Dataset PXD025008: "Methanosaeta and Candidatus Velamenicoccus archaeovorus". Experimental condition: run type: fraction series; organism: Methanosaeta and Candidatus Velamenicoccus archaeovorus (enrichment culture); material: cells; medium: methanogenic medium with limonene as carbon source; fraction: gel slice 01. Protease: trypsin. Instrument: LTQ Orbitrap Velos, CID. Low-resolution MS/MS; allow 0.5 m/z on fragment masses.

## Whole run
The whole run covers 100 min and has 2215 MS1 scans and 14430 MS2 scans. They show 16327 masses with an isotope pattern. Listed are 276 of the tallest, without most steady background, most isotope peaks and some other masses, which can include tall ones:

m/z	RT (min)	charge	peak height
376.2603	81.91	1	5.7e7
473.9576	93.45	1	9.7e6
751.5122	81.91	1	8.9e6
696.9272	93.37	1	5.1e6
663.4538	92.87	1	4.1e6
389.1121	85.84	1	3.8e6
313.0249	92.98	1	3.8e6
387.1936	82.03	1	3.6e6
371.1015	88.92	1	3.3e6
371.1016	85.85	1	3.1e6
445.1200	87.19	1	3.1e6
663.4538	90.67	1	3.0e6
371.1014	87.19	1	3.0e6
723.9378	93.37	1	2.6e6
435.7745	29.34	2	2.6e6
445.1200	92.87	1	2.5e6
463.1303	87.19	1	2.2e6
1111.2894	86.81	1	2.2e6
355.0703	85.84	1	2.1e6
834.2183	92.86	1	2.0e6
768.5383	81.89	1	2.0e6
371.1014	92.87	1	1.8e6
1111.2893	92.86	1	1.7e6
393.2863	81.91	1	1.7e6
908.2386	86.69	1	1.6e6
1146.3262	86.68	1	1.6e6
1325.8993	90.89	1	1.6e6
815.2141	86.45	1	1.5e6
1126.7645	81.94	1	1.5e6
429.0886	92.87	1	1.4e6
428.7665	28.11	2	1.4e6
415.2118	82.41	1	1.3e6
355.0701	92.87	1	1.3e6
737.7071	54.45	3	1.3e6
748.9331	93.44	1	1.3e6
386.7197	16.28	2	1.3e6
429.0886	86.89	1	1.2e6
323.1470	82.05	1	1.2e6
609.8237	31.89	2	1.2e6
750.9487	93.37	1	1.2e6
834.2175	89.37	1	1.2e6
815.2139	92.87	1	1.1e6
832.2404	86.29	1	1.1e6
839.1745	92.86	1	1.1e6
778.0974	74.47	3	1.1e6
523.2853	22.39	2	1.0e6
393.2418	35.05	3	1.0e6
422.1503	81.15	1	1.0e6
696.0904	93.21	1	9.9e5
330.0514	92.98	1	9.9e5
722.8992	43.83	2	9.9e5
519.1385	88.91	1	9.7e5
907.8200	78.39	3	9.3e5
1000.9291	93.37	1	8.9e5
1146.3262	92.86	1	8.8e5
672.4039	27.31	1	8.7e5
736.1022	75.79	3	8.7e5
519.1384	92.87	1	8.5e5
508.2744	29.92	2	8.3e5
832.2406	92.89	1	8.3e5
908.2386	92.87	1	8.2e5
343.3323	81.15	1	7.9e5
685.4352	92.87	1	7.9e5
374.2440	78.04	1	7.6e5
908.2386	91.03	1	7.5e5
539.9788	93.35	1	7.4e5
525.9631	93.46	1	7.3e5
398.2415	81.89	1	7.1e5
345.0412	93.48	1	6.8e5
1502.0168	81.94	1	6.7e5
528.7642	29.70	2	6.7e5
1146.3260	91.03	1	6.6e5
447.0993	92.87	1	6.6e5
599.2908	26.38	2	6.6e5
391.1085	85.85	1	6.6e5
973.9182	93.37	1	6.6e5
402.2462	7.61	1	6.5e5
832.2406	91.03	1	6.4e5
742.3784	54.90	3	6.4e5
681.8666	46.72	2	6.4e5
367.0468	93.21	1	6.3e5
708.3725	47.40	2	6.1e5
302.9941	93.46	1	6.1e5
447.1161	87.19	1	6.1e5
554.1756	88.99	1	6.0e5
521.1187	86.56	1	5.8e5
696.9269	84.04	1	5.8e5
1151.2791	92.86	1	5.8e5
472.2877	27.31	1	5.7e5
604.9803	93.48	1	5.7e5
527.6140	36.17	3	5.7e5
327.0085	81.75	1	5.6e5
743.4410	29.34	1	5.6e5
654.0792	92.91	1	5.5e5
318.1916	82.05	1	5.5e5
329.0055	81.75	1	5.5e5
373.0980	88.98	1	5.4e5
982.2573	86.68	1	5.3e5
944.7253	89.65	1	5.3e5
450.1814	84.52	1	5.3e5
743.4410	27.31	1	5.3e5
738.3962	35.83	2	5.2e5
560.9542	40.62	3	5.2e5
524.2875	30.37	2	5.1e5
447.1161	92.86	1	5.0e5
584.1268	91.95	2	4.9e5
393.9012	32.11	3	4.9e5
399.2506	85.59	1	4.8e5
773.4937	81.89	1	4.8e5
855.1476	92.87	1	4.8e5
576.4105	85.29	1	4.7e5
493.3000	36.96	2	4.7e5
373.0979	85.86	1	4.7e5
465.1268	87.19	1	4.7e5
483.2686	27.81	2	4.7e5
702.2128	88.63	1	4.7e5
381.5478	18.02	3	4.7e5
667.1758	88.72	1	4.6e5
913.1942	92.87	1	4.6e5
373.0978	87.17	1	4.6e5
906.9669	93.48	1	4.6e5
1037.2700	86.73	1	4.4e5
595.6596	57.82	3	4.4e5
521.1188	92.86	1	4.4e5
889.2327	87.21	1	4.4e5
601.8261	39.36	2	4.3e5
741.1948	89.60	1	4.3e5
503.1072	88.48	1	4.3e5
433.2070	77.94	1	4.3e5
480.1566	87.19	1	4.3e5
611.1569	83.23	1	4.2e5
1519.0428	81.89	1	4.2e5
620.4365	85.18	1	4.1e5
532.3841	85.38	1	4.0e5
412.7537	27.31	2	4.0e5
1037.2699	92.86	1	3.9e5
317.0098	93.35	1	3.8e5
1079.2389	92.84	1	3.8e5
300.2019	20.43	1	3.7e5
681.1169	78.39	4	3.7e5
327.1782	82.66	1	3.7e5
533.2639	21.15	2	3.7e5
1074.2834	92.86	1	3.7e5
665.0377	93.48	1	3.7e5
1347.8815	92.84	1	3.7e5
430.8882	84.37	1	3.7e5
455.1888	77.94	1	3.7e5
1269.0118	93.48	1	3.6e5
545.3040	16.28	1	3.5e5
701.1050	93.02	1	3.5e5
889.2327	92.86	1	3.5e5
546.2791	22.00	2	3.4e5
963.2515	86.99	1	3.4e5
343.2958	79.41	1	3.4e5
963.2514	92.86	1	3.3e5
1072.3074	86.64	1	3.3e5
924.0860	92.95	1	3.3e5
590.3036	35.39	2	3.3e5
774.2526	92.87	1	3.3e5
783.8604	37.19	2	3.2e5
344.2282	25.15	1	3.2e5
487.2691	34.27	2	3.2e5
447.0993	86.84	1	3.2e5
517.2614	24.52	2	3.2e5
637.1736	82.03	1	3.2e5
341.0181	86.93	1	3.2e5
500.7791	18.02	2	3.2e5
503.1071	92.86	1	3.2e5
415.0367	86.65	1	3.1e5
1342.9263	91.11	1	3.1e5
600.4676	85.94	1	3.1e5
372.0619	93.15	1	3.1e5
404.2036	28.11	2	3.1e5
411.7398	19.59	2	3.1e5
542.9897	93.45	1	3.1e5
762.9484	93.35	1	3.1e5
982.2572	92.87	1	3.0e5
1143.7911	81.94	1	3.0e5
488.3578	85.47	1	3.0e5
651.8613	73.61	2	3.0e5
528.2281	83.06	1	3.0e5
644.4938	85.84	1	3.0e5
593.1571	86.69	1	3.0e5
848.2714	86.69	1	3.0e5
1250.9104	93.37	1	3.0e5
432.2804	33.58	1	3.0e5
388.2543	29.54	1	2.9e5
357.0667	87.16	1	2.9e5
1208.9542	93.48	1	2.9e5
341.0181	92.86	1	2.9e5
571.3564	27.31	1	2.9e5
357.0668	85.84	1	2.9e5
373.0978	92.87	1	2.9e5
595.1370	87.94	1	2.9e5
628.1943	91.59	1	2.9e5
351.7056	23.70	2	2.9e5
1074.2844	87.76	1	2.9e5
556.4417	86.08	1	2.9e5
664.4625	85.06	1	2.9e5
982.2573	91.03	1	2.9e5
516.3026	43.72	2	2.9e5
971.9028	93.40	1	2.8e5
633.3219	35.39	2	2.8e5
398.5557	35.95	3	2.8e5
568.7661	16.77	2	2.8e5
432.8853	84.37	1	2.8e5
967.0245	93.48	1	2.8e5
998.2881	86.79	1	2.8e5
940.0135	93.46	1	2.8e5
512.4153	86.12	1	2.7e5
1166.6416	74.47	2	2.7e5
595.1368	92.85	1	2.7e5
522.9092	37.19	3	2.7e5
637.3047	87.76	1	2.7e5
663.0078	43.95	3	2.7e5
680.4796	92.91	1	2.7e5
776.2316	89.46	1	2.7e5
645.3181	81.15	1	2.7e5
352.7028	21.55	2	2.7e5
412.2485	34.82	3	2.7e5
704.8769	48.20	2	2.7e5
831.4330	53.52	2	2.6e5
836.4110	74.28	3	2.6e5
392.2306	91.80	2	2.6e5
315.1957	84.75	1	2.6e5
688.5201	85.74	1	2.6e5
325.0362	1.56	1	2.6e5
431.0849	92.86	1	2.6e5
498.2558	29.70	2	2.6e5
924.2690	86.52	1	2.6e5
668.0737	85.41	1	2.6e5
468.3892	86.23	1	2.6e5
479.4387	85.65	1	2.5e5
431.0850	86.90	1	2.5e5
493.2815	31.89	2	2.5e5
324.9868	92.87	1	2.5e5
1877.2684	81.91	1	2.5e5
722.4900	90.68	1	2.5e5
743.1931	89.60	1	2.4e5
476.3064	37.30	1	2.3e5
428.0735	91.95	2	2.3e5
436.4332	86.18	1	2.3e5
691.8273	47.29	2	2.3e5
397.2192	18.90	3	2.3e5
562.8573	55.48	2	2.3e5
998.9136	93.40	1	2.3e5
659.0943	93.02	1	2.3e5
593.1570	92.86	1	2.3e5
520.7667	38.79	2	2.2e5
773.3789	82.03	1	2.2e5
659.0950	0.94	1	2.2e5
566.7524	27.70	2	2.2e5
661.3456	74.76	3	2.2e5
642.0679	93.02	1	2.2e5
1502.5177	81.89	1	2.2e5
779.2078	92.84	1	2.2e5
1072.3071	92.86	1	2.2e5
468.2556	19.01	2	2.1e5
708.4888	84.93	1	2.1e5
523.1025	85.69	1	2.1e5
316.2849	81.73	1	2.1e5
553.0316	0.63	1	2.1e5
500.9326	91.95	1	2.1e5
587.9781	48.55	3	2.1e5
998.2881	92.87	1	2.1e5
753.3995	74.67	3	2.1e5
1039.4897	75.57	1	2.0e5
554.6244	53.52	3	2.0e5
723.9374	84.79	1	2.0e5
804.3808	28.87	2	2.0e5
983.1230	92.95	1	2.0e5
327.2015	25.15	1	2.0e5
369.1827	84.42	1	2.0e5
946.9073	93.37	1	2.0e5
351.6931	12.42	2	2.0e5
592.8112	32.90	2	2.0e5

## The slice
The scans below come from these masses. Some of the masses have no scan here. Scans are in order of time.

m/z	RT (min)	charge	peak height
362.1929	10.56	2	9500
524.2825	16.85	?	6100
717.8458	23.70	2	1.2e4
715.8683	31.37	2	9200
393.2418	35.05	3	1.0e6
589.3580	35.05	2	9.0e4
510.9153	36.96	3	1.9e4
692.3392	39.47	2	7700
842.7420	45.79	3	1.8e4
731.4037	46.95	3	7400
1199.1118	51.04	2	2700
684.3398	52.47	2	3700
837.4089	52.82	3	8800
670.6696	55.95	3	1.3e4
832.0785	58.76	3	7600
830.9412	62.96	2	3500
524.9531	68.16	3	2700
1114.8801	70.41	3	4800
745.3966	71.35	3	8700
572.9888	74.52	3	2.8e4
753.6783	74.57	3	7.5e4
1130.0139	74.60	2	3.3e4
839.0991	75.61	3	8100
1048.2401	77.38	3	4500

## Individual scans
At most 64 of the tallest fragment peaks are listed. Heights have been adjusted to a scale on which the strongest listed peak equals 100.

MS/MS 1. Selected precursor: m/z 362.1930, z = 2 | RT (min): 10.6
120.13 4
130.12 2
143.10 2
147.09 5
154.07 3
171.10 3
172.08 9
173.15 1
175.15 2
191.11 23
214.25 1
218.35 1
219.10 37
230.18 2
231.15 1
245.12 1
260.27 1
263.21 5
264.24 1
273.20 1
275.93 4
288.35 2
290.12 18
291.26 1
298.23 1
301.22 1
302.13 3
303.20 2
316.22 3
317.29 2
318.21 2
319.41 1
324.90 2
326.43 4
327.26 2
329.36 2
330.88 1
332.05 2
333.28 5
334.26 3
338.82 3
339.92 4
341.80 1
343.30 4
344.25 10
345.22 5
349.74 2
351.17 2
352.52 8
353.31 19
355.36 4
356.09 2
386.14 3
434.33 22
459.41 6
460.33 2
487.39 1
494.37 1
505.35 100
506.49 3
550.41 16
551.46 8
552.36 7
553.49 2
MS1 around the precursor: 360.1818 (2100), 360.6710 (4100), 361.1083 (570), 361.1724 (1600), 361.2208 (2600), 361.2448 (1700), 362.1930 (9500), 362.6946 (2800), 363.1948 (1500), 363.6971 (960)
ID: AFAASTR
Posterior probability: 0.70
Also possible: something else [0.30]
Peak identities:
120.13: immonium F
175.15: y1
191.11: a2
219.10: b2
290.12: b3
343.30: b4-H2O
353.31: prec-H2O(2+)
434.33: y4
505.35: y5
506.49: y5 M+1

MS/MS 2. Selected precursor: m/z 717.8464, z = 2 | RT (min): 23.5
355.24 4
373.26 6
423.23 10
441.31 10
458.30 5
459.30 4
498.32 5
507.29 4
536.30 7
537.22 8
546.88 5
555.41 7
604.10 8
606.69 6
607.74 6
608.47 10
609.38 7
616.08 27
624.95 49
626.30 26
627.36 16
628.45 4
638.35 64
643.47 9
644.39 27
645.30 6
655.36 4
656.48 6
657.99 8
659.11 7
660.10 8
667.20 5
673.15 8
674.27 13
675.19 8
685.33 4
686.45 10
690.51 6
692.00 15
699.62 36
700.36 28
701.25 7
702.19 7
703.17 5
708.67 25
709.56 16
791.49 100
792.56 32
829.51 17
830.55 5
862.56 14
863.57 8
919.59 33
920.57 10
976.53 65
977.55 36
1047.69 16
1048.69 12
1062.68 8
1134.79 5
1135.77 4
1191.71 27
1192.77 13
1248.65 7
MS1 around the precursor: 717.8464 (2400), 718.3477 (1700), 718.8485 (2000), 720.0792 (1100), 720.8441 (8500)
ID: SVGGSAGGAPSAYEPK
Posterior probability: 0.99
Peak identities:
355.24: y3-H2O
373.26: y3
441.31: b6-H2O
459.30: b6
498.32: b7-H2O
536.30: y4
555.41: b8-H2O
616.08: y14-H2O(2+)
624.95: y14(2+)
644.39: b9
645.30: b9 M+1
791.49: y7
792.56: y7 M+1
862.56: y8
863.57: y8 M+1
919.59: y9
920.57: y9 M+1
976.53: y10
977.55: y10 M+1
1047.69: y11
1048.69: y11 M+1
1062.68: b13
1134.79: y12
1191.71: y13
1192.77: y13 M+1
1248.65: y14

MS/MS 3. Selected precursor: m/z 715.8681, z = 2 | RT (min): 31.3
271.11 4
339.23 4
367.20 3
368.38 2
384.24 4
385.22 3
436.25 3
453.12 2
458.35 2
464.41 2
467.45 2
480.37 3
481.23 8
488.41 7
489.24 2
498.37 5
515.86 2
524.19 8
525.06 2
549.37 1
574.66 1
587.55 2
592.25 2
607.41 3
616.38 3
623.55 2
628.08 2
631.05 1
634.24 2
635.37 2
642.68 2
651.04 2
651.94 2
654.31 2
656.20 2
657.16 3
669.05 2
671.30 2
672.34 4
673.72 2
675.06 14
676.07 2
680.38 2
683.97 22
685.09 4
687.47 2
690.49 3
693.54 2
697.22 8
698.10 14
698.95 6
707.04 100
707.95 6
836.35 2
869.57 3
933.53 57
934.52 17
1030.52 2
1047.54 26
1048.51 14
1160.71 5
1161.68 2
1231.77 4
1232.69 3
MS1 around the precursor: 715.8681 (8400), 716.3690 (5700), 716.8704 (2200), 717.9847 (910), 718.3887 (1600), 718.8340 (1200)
ID: QAAINPEGTIM[+15.9949]AAK
Posterior probability: 0.99
Peak identities:
367.20: b4-NH3
384.24: b4
436.25: y4
467.45: y9(2+)
480.37: b5-H2O
481.23: b5-NH3
498.37: b5
549.37: y5
616.38: y12(2+)
690.49: y7-NH3
707.04: prec-H2O(2+)
836.35: y8
933.53: y9
934.52: y9 M+1
1047.54: y10
1048.51: y10 M+1
1160.71: y11
1161.68: y11 M+1
1231.77: y12
1232.69: y12 M+1

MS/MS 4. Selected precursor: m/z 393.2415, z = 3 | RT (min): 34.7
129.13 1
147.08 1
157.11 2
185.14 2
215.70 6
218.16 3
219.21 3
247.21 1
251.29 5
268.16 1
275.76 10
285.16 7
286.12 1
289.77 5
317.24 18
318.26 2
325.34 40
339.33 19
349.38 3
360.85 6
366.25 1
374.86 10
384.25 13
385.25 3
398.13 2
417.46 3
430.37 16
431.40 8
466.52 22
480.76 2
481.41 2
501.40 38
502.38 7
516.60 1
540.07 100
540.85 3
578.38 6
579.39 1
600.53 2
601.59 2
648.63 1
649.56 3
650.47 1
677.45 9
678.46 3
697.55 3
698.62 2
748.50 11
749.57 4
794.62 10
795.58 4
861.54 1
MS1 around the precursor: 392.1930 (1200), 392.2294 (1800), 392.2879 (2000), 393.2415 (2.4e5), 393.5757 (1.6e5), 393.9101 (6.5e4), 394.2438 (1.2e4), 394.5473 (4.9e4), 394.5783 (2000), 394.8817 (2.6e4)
ID: VFHPPVAIVAK
Posterior probability: 0.99
Peak identities:
215.70: y4(2+)
218.16: y2
219.21: a2
251.29: y5(2+)
289.77: b5(2+)
317.24: y3
339.33: b6(2+)
349.38: y7(2+)
374.86: b7(2+)
384.25: b3
385.25: b3 M+1
430.37: y4
466.52: y9(2+)
501.40: y5
502.38: y5 M+1
540.07: y10(2+)
578.38: b5
579.39: b5 M+1
677.45: b6
678.46: b6 M+1
697.55: y7
698.62: y7 M+1
748.50: b7
749.57: b7 M+1
794.62: y8
795.58: y8 M+1
861.54: b8

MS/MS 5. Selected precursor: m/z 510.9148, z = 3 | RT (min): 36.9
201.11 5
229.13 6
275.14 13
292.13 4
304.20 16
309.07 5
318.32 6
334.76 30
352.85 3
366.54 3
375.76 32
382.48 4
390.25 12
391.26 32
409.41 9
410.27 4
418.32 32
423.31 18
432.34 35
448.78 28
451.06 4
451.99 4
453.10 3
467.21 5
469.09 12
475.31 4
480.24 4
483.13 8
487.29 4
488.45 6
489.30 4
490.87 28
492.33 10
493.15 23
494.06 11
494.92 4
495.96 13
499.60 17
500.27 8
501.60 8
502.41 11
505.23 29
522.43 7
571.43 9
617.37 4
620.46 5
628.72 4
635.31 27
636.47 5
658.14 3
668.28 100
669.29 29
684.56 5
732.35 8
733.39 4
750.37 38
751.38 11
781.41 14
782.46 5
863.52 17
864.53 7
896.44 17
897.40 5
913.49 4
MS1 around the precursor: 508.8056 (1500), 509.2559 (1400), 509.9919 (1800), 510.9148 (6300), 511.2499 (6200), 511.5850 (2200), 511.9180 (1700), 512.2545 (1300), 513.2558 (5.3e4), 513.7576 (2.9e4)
ID: YKETIDLYDDAGK
Posterior probability: 0.99
Peak identities:
275.14: y3
292.13: b2
318.32: b5(2+)
334.76: y6(2+)
375.76: b6(2+)
390.25: y4
391.26: y7(2+)
423.31: b7-H2O(2+)
432.34: b7(2+)
448.78: y8(2+)
487.29: y5-H2O
571.43: b9(2+)
617.37: b5-H2O
628.72: b10(2+)
635.31: b5
636.47: b5 M+1
668.28: y6
669.29: y6 M+1
732.35: b6-H2O
750.37: b6
751.38: b6 M+1
781.41: y7
782.46: y7 M+1
863.52: b7
864.53: b7 M+1
896.44: y8
897.40: y8 M+1

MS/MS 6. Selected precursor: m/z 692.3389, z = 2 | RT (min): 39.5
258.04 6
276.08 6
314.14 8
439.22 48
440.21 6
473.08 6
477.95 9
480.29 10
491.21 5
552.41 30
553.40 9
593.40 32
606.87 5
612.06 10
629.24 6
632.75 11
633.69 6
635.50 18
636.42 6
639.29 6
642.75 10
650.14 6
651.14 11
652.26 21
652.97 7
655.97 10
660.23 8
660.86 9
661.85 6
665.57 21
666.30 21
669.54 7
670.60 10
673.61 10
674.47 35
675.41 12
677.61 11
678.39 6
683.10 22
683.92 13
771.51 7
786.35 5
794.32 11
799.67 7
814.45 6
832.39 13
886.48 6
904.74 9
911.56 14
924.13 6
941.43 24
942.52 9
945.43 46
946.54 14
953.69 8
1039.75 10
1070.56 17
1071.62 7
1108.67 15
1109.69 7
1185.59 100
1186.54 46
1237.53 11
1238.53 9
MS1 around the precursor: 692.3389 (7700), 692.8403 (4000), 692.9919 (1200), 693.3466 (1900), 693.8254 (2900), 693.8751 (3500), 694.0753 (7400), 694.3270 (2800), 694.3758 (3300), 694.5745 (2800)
ID: VVDEM[+15.9949]EILYEK
Posterior probability: 0.99
Peak identities:
276.08: y2
314.14: b3
439.22: y3
440.21: y3 M+1
552.41: y4
553.40: y4 M+1
593.40: y9(2+)
642.75: y10(2+)
794.32: y6
814.45: b7-H2O
832.39: b7
941.43: y7
942.52: y7 M+1
945.43: b8
946.54: b8 M+1
1070.56: y8
1071.62: y8 M+1
1108.67: b9
1109.69: b9 M+1
1185.59: y9
1186.54: y9 M+1
1237.53: b10
1238.53: b10 M+1

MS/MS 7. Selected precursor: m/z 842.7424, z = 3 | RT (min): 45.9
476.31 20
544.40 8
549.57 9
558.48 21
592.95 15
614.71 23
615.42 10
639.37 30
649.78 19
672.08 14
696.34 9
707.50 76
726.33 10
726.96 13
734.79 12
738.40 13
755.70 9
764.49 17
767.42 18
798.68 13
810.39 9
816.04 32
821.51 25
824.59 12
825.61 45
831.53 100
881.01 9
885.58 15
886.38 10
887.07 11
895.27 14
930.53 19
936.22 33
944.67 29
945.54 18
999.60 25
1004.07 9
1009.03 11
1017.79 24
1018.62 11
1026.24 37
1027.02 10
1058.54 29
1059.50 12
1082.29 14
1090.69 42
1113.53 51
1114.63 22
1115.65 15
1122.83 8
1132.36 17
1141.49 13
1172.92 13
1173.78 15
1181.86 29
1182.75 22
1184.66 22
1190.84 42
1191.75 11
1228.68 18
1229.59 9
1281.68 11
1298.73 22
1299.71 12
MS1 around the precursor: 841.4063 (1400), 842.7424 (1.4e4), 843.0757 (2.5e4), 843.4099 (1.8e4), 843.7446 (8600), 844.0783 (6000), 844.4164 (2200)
ID: HQLLGM[+15.9949]AYQGLNANNM[+15.9949]VYETVK
Posterior probability: 0.99
Peak identities:
476.31: y4
558.48: b10(2+)
592.95: y10(2+)
639.37: y5
649.78: y11(2+)
672.08: b12(2+)
696.34: b6
707.50: b13(2+)
738.40: y6
764.49: b14(2+)
767.42: b7
821.51: b15(2+)
885.58: y7
930.53: b8
944.67: b17(2+)
999.60: y8
1026.24: b18(2+)
1058.54: b9
1059.50: b9 M+1
1090.69: b19(2+)
1113.53: y9
1114.63: y9 M+1
1184.66: y10
1190.84: b21(2+)
1228.68: b11
1229.59: b11 M+1
1281.68: y11-NH3
1298.73: y11
1299.71: y11 M+1

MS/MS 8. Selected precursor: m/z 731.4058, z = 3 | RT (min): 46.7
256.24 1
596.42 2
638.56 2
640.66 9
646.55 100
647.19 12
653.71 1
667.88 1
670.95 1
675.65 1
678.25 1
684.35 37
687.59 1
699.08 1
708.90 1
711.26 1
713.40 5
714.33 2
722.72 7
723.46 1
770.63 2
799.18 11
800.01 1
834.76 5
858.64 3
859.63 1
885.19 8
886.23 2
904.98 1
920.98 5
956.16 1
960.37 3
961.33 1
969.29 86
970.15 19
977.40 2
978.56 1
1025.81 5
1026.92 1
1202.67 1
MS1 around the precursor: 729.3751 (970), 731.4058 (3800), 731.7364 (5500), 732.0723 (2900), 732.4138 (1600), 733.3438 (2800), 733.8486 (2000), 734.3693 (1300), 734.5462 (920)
ID: AAIPATAGGVFYSKPVTATEIK
Posterior probability: 0.90
Peak identities:
596.42: b7
640.66: y19-H2O(3+)
646.55: y19(3+)
684.35: y20(3+)
799.18: y15(2+)
834.76: y16(2+)
858.64: y8
859.63: y8 M+1
885.19: y17(2+)
920.98: y18(2+)
969.29: y19(2+)
1025.81: y20(2+)

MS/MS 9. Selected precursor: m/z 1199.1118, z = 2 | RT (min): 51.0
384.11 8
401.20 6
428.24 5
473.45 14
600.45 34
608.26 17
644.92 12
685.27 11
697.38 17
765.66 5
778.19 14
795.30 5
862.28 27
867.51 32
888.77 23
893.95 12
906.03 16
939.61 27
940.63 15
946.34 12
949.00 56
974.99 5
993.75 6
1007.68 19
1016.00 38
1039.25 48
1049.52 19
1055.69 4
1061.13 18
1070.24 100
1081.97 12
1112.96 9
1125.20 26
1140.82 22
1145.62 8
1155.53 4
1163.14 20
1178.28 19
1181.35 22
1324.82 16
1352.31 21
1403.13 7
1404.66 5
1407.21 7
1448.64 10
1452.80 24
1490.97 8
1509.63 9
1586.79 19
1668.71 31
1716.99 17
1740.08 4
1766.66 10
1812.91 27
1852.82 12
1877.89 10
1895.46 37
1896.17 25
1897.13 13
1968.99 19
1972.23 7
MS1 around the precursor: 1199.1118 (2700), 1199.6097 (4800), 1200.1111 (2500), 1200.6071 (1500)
ID: not identified

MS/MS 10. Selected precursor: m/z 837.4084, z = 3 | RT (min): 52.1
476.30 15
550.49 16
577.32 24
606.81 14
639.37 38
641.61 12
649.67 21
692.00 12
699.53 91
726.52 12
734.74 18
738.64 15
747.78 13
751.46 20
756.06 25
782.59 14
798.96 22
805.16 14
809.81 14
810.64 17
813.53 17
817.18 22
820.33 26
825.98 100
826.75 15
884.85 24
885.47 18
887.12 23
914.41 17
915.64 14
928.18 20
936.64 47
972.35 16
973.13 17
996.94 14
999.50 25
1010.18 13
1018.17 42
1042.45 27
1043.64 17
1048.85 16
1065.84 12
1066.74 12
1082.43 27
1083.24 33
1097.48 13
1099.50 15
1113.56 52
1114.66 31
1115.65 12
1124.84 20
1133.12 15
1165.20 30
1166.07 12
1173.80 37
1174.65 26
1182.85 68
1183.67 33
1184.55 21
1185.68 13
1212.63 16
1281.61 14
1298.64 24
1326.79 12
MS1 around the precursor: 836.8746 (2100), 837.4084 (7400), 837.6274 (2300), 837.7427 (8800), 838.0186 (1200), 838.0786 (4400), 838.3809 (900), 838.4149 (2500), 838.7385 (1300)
Compared with scan 7, the neutral mass is about 16.00 Da lighter. The peaks in common include scan 7's y4, y5, y7, y8, y9, y10 and y11. Shifted by that mass, divided by the ion's charge: that scan's b7 to 751.46, b8 to 914.41, b9 to 1042.45, b10(2+) to 550.49, b11 to 1212.63.
ID: HQLLGMAYQGLNANNM[+15.9949]VYETVK
Posterior probability: 0.99
Peak identities:
476.30: y4
550.49: b10(2+)
606.81: b11(2+)
639.37: y5
699.53: b13(2+)
751.46: b7
798.96: y14(2+)
813.53: b15(2+)
885.47: y7
887.12: b16(2+)
914.41: b8
936.64: b17(2+)
999.50: y8
1010.18: y18(2+)
1018.17: b18(2+)
1042.45: b9
1043.64: b9 M+1
1099.50: b10
1113.56: y9
1114.66: y9 M+1
1133.12: b20(2+)
1173.80: b21-H2O(2+)
1182.85: b21(2+)
1184.55: y10
1185.68: y10 M+1
1212.63: b11
1281.61: y11-NH3
1298.64: y11

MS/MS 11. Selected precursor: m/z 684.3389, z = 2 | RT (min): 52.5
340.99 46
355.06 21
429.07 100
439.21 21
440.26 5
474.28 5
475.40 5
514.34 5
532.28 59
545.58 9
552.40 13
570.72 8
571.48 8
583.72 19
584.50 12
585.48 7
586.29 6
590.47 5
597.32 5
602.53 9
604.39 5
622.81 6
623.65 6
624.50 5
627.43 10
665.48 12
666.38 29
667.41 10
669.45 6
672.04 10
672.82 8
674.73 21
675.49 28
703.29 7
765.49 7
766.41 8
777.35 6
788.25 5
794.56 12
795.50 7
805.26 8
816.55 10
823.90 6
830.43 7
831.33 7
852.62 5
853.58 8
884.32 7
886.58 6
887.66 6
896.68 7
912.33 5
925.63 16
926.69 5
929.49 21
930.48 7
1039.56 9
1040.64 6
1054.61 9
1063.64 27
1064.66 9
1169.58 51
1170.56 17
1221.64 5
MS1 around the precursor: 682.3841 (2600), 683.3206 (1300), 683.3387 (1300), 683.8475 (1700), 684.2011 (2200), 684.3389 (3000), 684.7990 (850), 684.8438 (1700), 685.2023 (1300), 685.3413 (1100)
Relative to scan 6, the neutral mass is about 16.00 Da lighter. Shared peaks include that scan's y3, y4 and y6. Shifted by that mass: scan 6's b7 to 816.55, b8 to 929.49, b10 to 1221.64, y7 to 925.63, y8 to 1054.61.
ID: VVDEMEILYEK
Posterior probability: 0.99
Peak identities:
439.21: y3
440.26: y3 M+1
552.40: y4
665.48: y5
675.49: prec-H2O(2+)
703.29: b6
794.56: y6
795.50: y6 M+1
816.55: b7
925.63: y7
926.69: y7 M+1
929.49: b8
930.48: b8 M+1
1054.61: y8
1169.58: y9
1170.56: y9 M+1
1221.64: b10

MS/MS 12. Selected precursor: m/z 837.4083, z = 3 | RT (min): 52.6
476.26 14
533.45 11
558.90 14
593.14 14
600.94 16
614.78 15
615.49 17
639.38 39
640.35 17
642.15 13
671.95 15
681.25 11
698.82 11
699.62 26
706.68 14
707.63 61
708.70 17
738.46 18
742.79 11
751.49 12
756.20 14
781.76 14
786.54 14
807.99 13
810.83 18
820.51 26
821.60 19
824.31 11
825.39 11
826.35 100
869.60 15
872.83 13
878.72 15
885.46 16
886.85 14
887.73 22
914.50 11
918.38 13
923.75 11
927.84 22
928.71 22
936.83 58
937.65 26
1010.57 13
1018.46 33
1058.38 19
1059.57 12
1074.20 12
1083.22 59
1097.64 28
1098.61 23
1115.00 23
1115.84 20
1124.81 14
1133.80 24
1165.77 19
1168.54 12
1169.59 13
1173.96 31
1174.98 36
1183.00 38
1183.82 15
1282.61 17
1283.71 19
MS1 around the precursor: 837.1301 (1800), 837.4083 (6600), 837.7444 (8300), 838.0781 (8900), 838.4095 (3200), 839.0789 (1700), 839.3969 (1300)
Same precursor as scan 10. A modification may sit on another residue here, which would move the fragments between the two sites. Shared peaks include that scan's b17(2+), b18(2+), b21(2+), y4 and y5.
ID: HQLLGM[+15.9949]AYQGLNANNMVYETVK
Posterior probability: 0.99
Peak identities:
476.26: y4
614.78: b11(2+)
639.38: y5
640.35: y5 M+1
642.15: y11(2+)
671.95: b12(2+)
707.63: b13(2+)
738.46: y6
869.60: y7
872.83: y15(2+)
936.83: b17(2+)
1018.46: b18(2+)
1097.64: y9
1098.61: y9 M+1
1168.54: y10
1183.00: b21(2+)
1282.61: y11

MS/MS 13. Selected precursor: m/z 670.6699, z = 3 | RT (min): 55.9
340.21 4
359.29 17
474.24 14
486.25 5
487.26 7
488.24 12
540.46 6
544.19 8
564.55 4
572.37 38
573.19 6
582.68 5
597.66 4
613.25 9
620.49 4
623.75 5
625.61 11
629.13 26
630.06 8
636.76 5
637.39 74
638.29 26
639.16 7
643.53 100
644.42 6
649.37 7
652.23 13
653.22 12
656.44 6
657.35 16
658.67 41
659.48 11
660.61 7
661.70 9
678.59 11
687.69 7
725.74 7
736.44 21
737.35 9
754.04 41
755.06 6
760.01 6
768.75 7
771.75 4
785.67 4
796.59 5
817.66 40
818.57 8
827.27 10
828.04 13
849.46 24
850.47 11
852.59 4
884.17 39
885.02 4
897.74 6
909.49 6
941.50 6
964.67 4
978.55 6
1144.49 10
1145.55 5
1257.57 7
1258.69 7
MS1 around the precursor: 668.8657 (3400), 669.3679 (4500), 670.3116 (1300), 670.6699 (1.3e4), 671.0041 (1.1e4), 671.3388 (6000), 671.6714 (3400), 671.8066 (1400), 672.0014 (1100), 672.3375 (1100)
ID: QDLM[+15.9949]GISREDLVYDIAR
Posterior probability: 0.99
Peak identities:
340.21: b3-NH3
359.29: y3
474.24: y4
486.25: b4-H2O
487.26: b4-NH3
572.37: b10-H2O(2+)
625.61: y10(2+)
629.13: b11-H2O(2+)
637.39: y5
638.29: y5 M+1
656.44: b6-H2O
657.35: b6-NH3
678.59: b12-H2O(2+)
736.44: y6
737.35: y6 M+1
754.04: y13(2+)
817.66: b14-H2O(2+)
827.27: y14(2+)
849.46: y7
850.47: y7 M+1
884.17: y15(2+)
909.49: b16-H2O(2+)
941.50: y16(2+)
964.67: y8
1144.49: b10-NH3
1145.55: b10-NH3 M+1
1257.57: b11-NH3
1258.69: b11-NH3 M+1

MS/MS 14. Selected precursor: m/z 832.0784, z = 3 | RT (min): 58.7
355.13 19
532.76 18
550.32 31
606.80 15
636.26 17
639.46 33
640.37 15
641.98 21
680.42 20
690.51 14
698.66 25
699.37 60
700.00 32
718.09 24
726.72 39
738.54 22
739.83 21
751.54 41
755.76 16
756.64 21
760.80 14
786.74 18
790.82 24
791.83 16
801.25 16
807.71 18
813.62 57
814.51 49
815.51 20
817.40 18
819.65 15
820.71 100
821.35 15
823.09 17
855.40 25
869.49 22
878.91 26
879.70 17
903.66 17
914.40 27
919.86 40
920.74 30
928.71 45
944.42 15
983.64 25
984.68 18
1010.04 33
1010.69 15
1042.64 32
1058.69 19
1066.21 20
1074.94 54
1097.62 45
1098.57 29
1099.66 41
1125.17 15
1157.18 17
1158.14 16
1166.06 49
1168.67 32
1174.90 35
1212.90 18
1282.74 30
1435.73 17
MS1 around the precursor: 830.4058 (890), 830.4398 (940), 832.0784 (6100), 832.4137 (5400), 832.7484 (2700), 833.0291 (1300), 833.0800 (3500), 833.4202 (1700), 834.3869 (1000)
Compared with scan 12, this peptide measures about 15.99 Da lighter. Shared peaks include scan 12's y5, y6, y7, y9, y10, y11 and y11(2+). Shifted by that mass, divided by the ion's charge: that scan's b11(2+) to 606.80, b13(2+) to 699.37, b17(2+) to 928.71, b18(2+) to 1010.04, b21(2+) to 1174.90.
ID: HQLLGMAYQGLNANNMVYETVK
Posterior probability: 0.99
Peak identities:
550.32: b10(2+)
606.80: b11(2+)
639.46: y5
640.37: y5 M+1
641.98: y11(2+)
680.42: b6
698.66: y12(2+)
699.37: b13(2+)
718.09: y13-H2O(2+)
726.72: y13(2+)
738.54: y6
751.54: b7
756.64: b14(2+)
813.62: b15(2+)
869.49: y7
878.91: b16(2+)
928.71: b17(2+)
983.64: y8
984.68: y8 M+1
1010.04: b18(2+)
1042.64: b9
1058.69: y19(2+)
1074.94: b19(2+)
1097.62: y9
1098.57: y9 M+1
1099.66: b10
1125.17: b20(2+)
1168.67: y10
1174.90: b21(2+)
1282.74: y11

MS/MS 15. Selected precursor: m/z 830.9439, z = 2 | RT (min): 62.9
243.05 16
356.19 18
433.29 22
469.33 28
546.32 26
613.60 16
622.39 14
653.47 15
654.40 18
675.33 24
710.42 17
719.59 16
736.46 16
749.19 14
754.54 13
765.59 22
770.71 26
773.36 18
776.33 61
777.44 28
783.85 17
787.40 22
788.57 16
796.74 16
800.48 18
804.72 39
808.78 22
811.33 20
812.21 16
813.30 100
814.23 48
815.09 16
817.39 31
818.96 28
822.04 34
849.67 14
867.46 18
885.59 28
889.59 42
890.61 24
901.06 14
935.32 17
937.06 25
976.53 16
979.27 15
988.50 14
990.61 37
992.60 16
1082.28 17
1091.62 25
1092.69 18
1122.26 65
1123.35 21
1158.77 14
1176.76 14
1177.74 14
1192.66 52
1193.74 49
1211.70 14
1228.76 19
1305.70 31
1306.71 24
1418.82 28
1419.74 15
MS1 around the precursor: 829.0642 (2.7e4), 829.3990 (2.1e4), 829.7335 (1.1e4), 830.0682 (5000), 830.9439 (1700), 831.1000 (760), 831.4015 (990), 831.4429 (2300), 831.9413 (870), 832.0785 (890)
ID: NQLLTTTLTEIEER
Posterior probability: 0.99
Peak identities:
243.05: b2
356.19: b3
433.29: y3
469.33: b4
546.32: y4
653.47: b6-H2O or y11(2+)
654.40: b6-NH3
675.33: y5
754.54: b7-H2O
776.33: y6
777.44: y6 M+1
822.04: prec-H2O(2+)
867.46: b8-H2O
885.59: b8
889.59: y7
890.61: y7 M+1
990.61: y8
1091.62: y9
1092.69: y9 M+1
1192.66: y10
1193.74: y10 M+1
1211.70: b11-NH3
1228.76: b11
1305.70: y11
1306.71: y11 M+1
1418.82: y12
1419.74: y12 M+1

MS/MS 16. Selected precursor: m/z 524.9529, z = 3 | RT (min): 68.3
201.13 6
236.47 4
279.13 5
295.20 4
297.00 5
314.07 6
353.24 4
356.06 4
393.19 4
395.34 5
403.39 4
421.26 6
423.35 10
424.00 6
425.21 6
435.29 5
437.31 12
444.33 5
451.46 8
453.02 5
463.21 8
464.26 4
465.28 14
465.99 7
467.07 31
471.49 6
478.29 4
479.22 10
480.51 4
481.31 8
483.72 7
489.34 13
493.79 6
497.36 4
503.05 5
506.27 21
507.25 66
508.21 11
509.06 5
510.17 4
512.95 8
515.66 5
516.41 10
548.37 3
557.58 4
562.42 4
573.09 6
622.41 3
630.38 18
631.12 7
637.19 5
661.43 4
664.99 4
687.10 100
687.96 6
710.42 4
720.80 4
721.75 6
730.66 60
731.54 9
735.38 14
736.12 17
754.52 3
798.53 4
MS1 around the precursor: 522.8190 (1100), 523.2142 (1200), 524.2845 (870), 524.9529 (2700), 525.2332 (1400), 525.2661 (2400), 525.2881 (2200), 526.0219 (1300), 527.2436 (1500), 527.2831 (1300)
ID: LSLDELLKLDEER
Posterior probability: 0.99
Peak identities:
201.13: b2
314.07: b3
548.37: y4
630.38: y10(2+)
661.43: y5
687.10: y11(2+)
730.66: y12(2+)

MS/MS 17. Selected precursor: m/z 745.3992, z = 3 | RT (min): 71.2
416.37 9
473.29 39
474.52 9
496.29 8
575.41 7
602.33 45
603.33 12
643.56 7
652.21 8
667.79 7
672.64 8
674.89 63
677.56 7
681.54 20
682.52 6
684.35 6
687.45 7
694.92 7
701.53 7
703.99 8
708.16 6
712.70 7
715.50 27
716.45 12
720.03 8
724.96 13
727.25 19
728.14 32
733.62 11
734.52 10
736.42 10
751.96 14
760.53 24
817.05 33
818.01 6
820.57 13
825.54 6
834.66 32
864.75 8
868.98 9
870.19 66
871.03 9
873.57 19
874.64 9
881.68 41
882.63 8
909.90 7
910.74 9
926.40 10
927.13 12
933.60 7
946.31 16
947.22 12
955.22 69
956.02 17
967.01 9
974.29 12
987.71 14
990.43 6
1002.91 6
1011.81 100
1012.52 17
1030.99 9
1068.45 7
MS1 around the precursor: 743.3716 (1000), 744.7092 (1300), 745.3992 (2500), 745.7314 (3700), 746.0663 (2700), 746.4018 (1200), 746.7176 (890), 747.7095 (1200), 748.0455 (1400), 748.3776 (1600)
ID: VLIGLADNADHLESAIEGQLR
Posterior probability: 0.99
Peak identities:
416.37: y3
473.29: y4
496.29: b5
602.33: y5
603.33: y5 M+1
674.89: y19(3+)
681.54: b13(2+)
684.35: y12(2+)
715.50: y6
716.45: y6 M+1
720.03: y13(2+)
724.96: b14(2+)
760.53: b15(2+)
817.05: b16(2+)
834.66: y15(2+)
870.19: y16(2+)
873.57: y8
874.64: y8 M+1
881.68: b17(2+)
926.40: y17(2+)
955.22: y18(2+)
974.29: b19(2+)
1011.81: y19(2+)
1030.99: b20(2+)

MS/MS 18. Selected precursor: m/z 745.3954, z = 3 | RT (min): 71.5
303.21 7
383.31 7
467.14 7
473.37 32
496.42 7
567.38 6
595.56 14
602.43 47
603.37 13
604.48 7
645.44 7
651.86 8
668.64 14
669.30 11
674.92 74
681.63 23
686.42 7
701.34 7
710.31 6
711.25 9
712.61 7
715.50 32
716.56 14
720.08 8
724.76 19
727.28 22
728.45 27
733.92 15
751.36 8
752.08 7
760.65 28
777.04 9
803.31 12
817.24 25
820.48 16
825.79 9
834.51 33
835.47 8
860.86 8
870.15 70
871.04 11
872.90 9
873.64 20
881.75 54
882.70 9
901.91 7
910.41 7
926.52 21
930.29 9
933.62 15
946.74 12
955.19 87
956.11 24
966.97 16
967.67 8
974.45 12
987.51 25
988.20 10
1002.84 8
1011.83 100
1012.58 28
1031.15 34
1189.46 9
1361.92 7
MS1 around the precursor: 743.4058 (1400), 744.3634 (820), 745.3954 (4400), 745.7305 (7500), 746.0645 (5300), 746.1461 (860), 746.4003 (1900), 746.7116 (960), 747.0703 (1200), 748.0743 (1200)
Same precursor as scan 17 and at about the same time. Shared peaks include scan 17's y8, y13(2+), y15(2+), y16(2+), y17(2+), y18(2+), y19(2+) and y19(3+).
ID: VLIGLADNADHLESAIEGQLR
Posterior probability: 0.99
Peak identities:
383.31: b4
473.37: y4
496.42: b5
567.38: b6
602.43: y5
603.37: y5 M+1
674.92: y19(3+)
681.63: b13(2+)
712.61: y20(3+)
715.50: y6
716.56: y6 M+1
720.08: y13(2+)
724.76: b14(2+)
760.65: b15(2+)
777.04: y14(2+)
817.24: b16(2+)
834.51: y15(2+)
870.15: y16(2+)
873.64: y8
881.75: b17(2+)
910.41: b18(2+)
926.52: y17(2+)
955.19: y18(2+)
974.45: b19(2+)
1002.84: y9 or y19-H2O(2+)
1011.83: y19(2+)
1361.92: b13

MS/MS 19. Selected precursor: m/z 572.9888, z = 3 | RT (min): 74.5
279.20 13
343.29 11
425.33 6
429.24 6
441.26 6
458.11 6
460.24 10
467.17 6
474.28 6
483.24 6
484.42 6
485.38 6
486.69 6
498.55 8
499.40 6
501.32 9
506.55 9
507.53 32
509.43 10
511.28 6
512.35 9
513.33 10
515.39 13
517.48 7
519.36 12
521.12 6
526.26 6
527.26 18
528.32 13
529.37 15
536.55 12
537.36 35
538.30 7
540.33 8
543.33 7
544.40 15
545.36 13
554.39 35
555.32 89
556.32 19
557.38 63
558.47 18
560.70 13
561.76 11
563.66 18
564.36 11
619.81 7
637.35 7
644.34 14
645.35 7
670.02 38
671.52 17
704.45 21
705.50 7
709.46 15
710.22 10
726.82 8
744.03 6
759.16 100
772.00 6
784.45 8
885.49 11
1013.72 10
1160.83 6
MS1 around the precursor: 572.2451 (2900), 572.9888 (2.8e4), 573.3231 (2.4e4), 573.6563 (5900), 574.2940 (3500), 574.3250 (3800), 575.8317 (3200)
ID: SLVEELLTKFPVGER
Posterior probability: 0.99
Peak identities:
279.20: y5(2+)
343.29: y3-H2O
429.24: b4
460.24: y4
498.55: b9-H2O(2+)
506.55: y13(3+)
507.53: b9(2+)
540.33: b5-H2O or y5-NH3
544.40: y14(3+)
557.38: y5
670.02: b12-H2O(2+)
671.52: b6
704.45: y6
705.50: y6 M+1
709.46: y12(2+)
759.16: y13(2+)
772.00: b14(2+)
784.45: b7
885.49: b8
1013.72: b9
1160.83: b10

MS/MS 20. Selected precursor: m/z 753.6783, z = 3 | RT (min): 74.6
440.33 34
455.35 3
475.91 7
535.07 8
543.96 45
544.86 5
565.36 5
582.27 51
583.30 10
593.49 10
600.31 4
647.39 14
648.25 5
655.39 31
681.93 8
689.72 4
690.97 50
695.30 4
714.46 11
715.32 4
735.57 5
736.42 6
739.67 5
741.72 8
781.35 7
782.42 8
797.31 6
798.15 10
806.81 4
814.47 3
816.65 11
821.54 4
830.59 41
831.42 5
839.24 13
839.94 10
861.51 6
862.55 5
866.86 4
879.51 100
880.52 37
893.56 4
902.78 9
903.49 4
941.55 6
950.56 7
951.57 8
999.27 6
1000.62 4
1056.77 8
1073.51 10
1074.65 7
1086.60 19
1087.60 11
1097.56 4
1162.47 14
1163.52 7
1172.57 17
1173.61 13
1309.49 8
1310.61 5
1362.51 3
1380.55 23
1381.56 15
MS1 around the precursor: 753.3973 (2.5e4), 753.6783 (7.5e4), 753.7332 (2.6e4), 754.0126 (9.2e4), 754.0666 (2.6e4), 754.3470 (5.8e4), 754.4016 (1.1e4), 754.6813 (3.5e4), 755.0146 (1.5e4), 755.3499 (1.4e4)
ID: YSQWTDSMYFAPSIPYFR
Posterior probability: 0.99
Peak identities:
440.33: y7(2+)
475.91: y8(2+)
582.27: y4
583.30: y4 M+1
655.39: b10(2+)
690.97: b11(2+)
695.30: y5
781.35: b6
782.42: y6
797.31: y13(2+)
830.59: b14-H2O(2+)
839.24: b14(2+) or y14-H2O(2+)
861.51: y7-H2O
879.51: y7
880.52: y7 M+1
950.56: y8
999.27: b8
1097.56: y9
1162.47: b9
1163.52: b9 M+1
1309.49: b10
1310.61: b10 M+1
1362.51: b11-H2O
1380.55: b11
1381.56: b11 M+1

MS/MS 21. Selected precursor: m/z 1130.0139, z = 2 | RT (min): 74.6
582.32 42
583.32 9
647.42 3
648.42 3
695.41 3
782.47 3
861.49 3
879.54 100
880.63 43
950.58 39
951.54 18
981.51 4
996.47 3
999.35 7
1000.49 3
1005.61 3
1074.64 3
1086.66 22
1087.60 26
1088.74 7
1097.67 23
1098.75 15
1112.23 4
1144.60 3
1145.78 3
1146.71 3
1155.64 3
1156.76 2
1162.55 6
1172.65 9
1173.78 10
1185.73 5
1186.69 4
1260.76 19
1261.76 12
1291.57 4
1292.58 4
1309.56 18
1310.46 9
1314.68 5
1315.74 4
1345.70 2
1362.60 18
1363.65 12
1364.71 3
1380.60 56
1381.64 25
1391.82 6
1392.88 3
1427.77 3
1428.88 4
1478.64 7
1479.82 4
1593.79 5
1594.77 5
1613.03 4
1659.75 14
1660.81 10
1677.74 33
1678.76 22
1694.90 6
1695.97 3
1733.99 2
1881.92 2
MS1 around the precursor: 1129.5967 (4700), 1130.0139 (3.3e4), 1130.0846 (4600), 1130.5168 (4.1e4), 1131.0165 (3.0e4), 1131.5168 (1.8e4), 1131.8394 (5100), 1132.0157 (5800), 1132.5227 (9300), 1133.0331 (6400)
The same neutral mass as scan 20, at another charge and at about the same time. Recurring here: that scan's b10, b11, y4, y5, y6, y7, y8 and y9.
ID: YSQWTDSMYFAPSIPYFR
Posterior probability: 0.99
Peak identities:
582.32: y4
583.32: y4 M+1
695.41: y5
782.47: y6
861.49: y7-H2O
879.54: y7
880.63: y7 M+1
950.58: y8
951.54: y8 M+1
981.51: b8-H2O
999.35: b8
1000.49: b8 M+1
1097.67: y9
1098.75: y9 M+1
1144.60: b9-H2O
1162.55: b9
1260.76: y10
1261.76: y10 M+1
1291.57: b10-H2O
1309.56: b10
1310.46: b10 M+1
1362.60: b11-H2O
1363.65: b11-H2O M+1
1380.60: b11
1381.64: b11 M+1
1391.82: y11
1392.88: y11 M+1
1478.64: y12
1479.82: y12 M+1
1593.79: y13
1594.77: y13 M+1
1659.75: b14-H2O
1660.81: b14-H2O M+1
1677.74: b14
1678.76: b14 M+1
1694.90: y14
1695.97: y14 M+1

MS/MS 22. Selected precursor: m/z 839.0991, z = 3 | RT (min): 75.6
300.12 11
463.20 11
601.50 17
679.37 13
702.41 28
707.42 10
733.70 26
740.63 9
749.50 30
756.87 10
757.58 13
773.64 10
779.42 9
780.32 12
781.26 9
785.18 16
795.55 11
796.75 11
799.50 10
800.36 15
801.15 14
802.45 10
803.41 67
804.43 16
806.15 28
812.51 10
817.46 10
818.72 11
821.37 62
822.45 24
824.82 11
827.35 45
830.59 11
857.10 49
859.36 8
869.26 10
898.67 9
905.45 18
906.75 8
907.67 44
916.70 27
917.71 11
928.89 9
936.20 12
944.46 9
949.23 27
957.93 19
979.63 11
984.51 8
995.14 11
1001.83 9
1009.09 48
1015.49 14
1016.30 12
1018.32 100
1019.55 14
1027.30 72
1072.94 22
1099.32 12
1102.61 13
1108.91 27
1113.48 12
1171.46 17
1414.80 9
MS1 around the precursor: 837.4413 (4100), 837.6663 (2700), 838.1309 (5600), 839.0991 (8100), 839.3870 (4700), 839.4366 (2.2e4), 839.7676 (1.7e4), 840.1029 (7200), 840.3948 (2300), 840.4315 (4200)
ID: DIAYPVM[+15.9949]VLPINAWLTTDDPVR
Posterior probability: 0.99
Peak identities:
300.12: b3
463.20: b4
601.50: y5
702.41: y6
707.42: b13(2+)
749.50: y13(2+)
800.36: b14(2+)
803.41: y7
804.43: y7 M+1
806.15: y14(2+)
857.10: b15(2+)
905.45: b8
907.67: b16(2+)
916.70: y8
917.71: y8 M+1
928.89: y16(2+)
949.23: b17-H2O(2+)
957.93: b17(2+)
1015.49: b18(2+)
1018.32: b9 or y18-H2O(2+)
1027.30: y18(2+)
1072.94: b19(2+)
1102.61: y9
1108.91: y19(2+)
1171.46: b21(2+)

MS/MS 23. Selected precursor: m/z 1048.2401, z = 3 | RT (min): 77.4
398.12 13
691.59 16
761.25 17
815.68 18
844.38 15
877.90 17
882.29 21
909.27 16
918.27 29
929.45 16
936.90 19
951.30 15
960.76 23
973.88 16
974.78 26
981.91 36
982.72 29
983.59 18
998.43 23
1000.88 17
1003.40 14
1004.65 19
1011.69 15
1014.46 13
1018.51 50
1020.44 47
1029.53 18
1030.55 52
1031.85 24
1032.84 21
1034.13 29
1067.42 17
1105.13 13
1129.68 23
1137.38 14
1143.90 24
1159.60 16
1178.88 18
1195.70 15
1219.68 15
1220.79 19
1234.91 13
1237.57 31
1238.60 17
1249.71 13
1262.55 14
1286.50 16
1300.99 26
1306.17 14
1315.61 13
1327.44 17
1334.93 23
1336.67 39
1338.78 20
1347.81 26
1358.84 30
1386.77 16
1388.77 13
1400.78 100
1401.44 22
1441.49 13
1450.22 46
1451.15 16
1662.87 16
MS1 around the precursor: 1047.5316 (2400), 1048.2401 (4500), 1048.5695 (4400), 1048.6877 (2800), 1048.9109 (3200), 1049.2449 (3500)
ID: FTVTSGDDSLTLPLMAIGGAGIVSVVANIVPK
Posterior probability: 0.50
Also possible: something else [0.50]
Peak identities:
882.29: b17(2+) or a9
974.78: b20(2+)
1003.40: b21(2+)
1195.70: y12
1219.68: b12-H2O
1237.57: b12
1238.60: b12 M+1
1249.71: y13-NH3
1347.81: y28(2+)
1400.78: b29(2+)
1441.49: b30-H2O(2+)
1450.22: b30(2+)

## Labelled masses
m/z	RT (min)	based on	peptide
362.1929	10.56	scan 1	AFAASTR (uncertain)
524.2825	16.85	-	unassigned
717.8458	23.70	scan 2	SVGGSAGGAPSAYEPK
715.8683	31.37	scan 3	QAAINPEGTIM[+15.9949]AAK
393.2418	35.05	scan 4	VFHPPVAIVAK
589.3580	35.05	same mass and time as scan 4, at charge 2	VFHPPVAIVAK
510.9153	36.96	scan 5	YKETIDLYDDAGK
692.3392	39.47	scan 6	VVDEM[+15.9949]EILYEK
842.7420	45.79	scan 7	HQLLGM[+15.9949]AYQGLNANNM[+15.9949]VYETVK
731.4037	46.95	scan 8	AAIPATAGGVFYSKPVTATEIK
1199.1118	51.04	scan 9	unassigned
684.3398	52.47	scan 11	VVDEMEILYEK
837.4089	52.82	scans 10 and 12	HQLLGMAYQGLNANNM[+15.9949]VYETVK
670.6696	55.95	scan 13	QDLM[+15.9949]GISREDLVYDIAR
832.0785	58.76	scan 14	HQLLGMAYQGLNANNMVYETVK
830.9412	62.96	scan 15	NQLLTTTLTEIEER
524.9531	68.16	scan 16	LSLDELLKLDEER
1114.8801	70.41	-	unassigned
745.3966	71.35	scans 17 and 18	VLIGLADNADHLESAIEGQLR
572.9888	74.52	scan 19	SLVEELLTKFPVGER
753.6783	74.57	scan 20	YSQWTDSMYFAPSIPYFR
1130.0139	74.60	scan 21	YSQWTDSMYFAPSIPYFR
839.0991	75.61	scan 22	DIAYPVM[+15.9949]VLPINAWLTTDDPVR
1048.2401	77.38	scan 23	FTVTSGDDSLTLPLMAIGGAGIVSVVANIVPK (only a guess)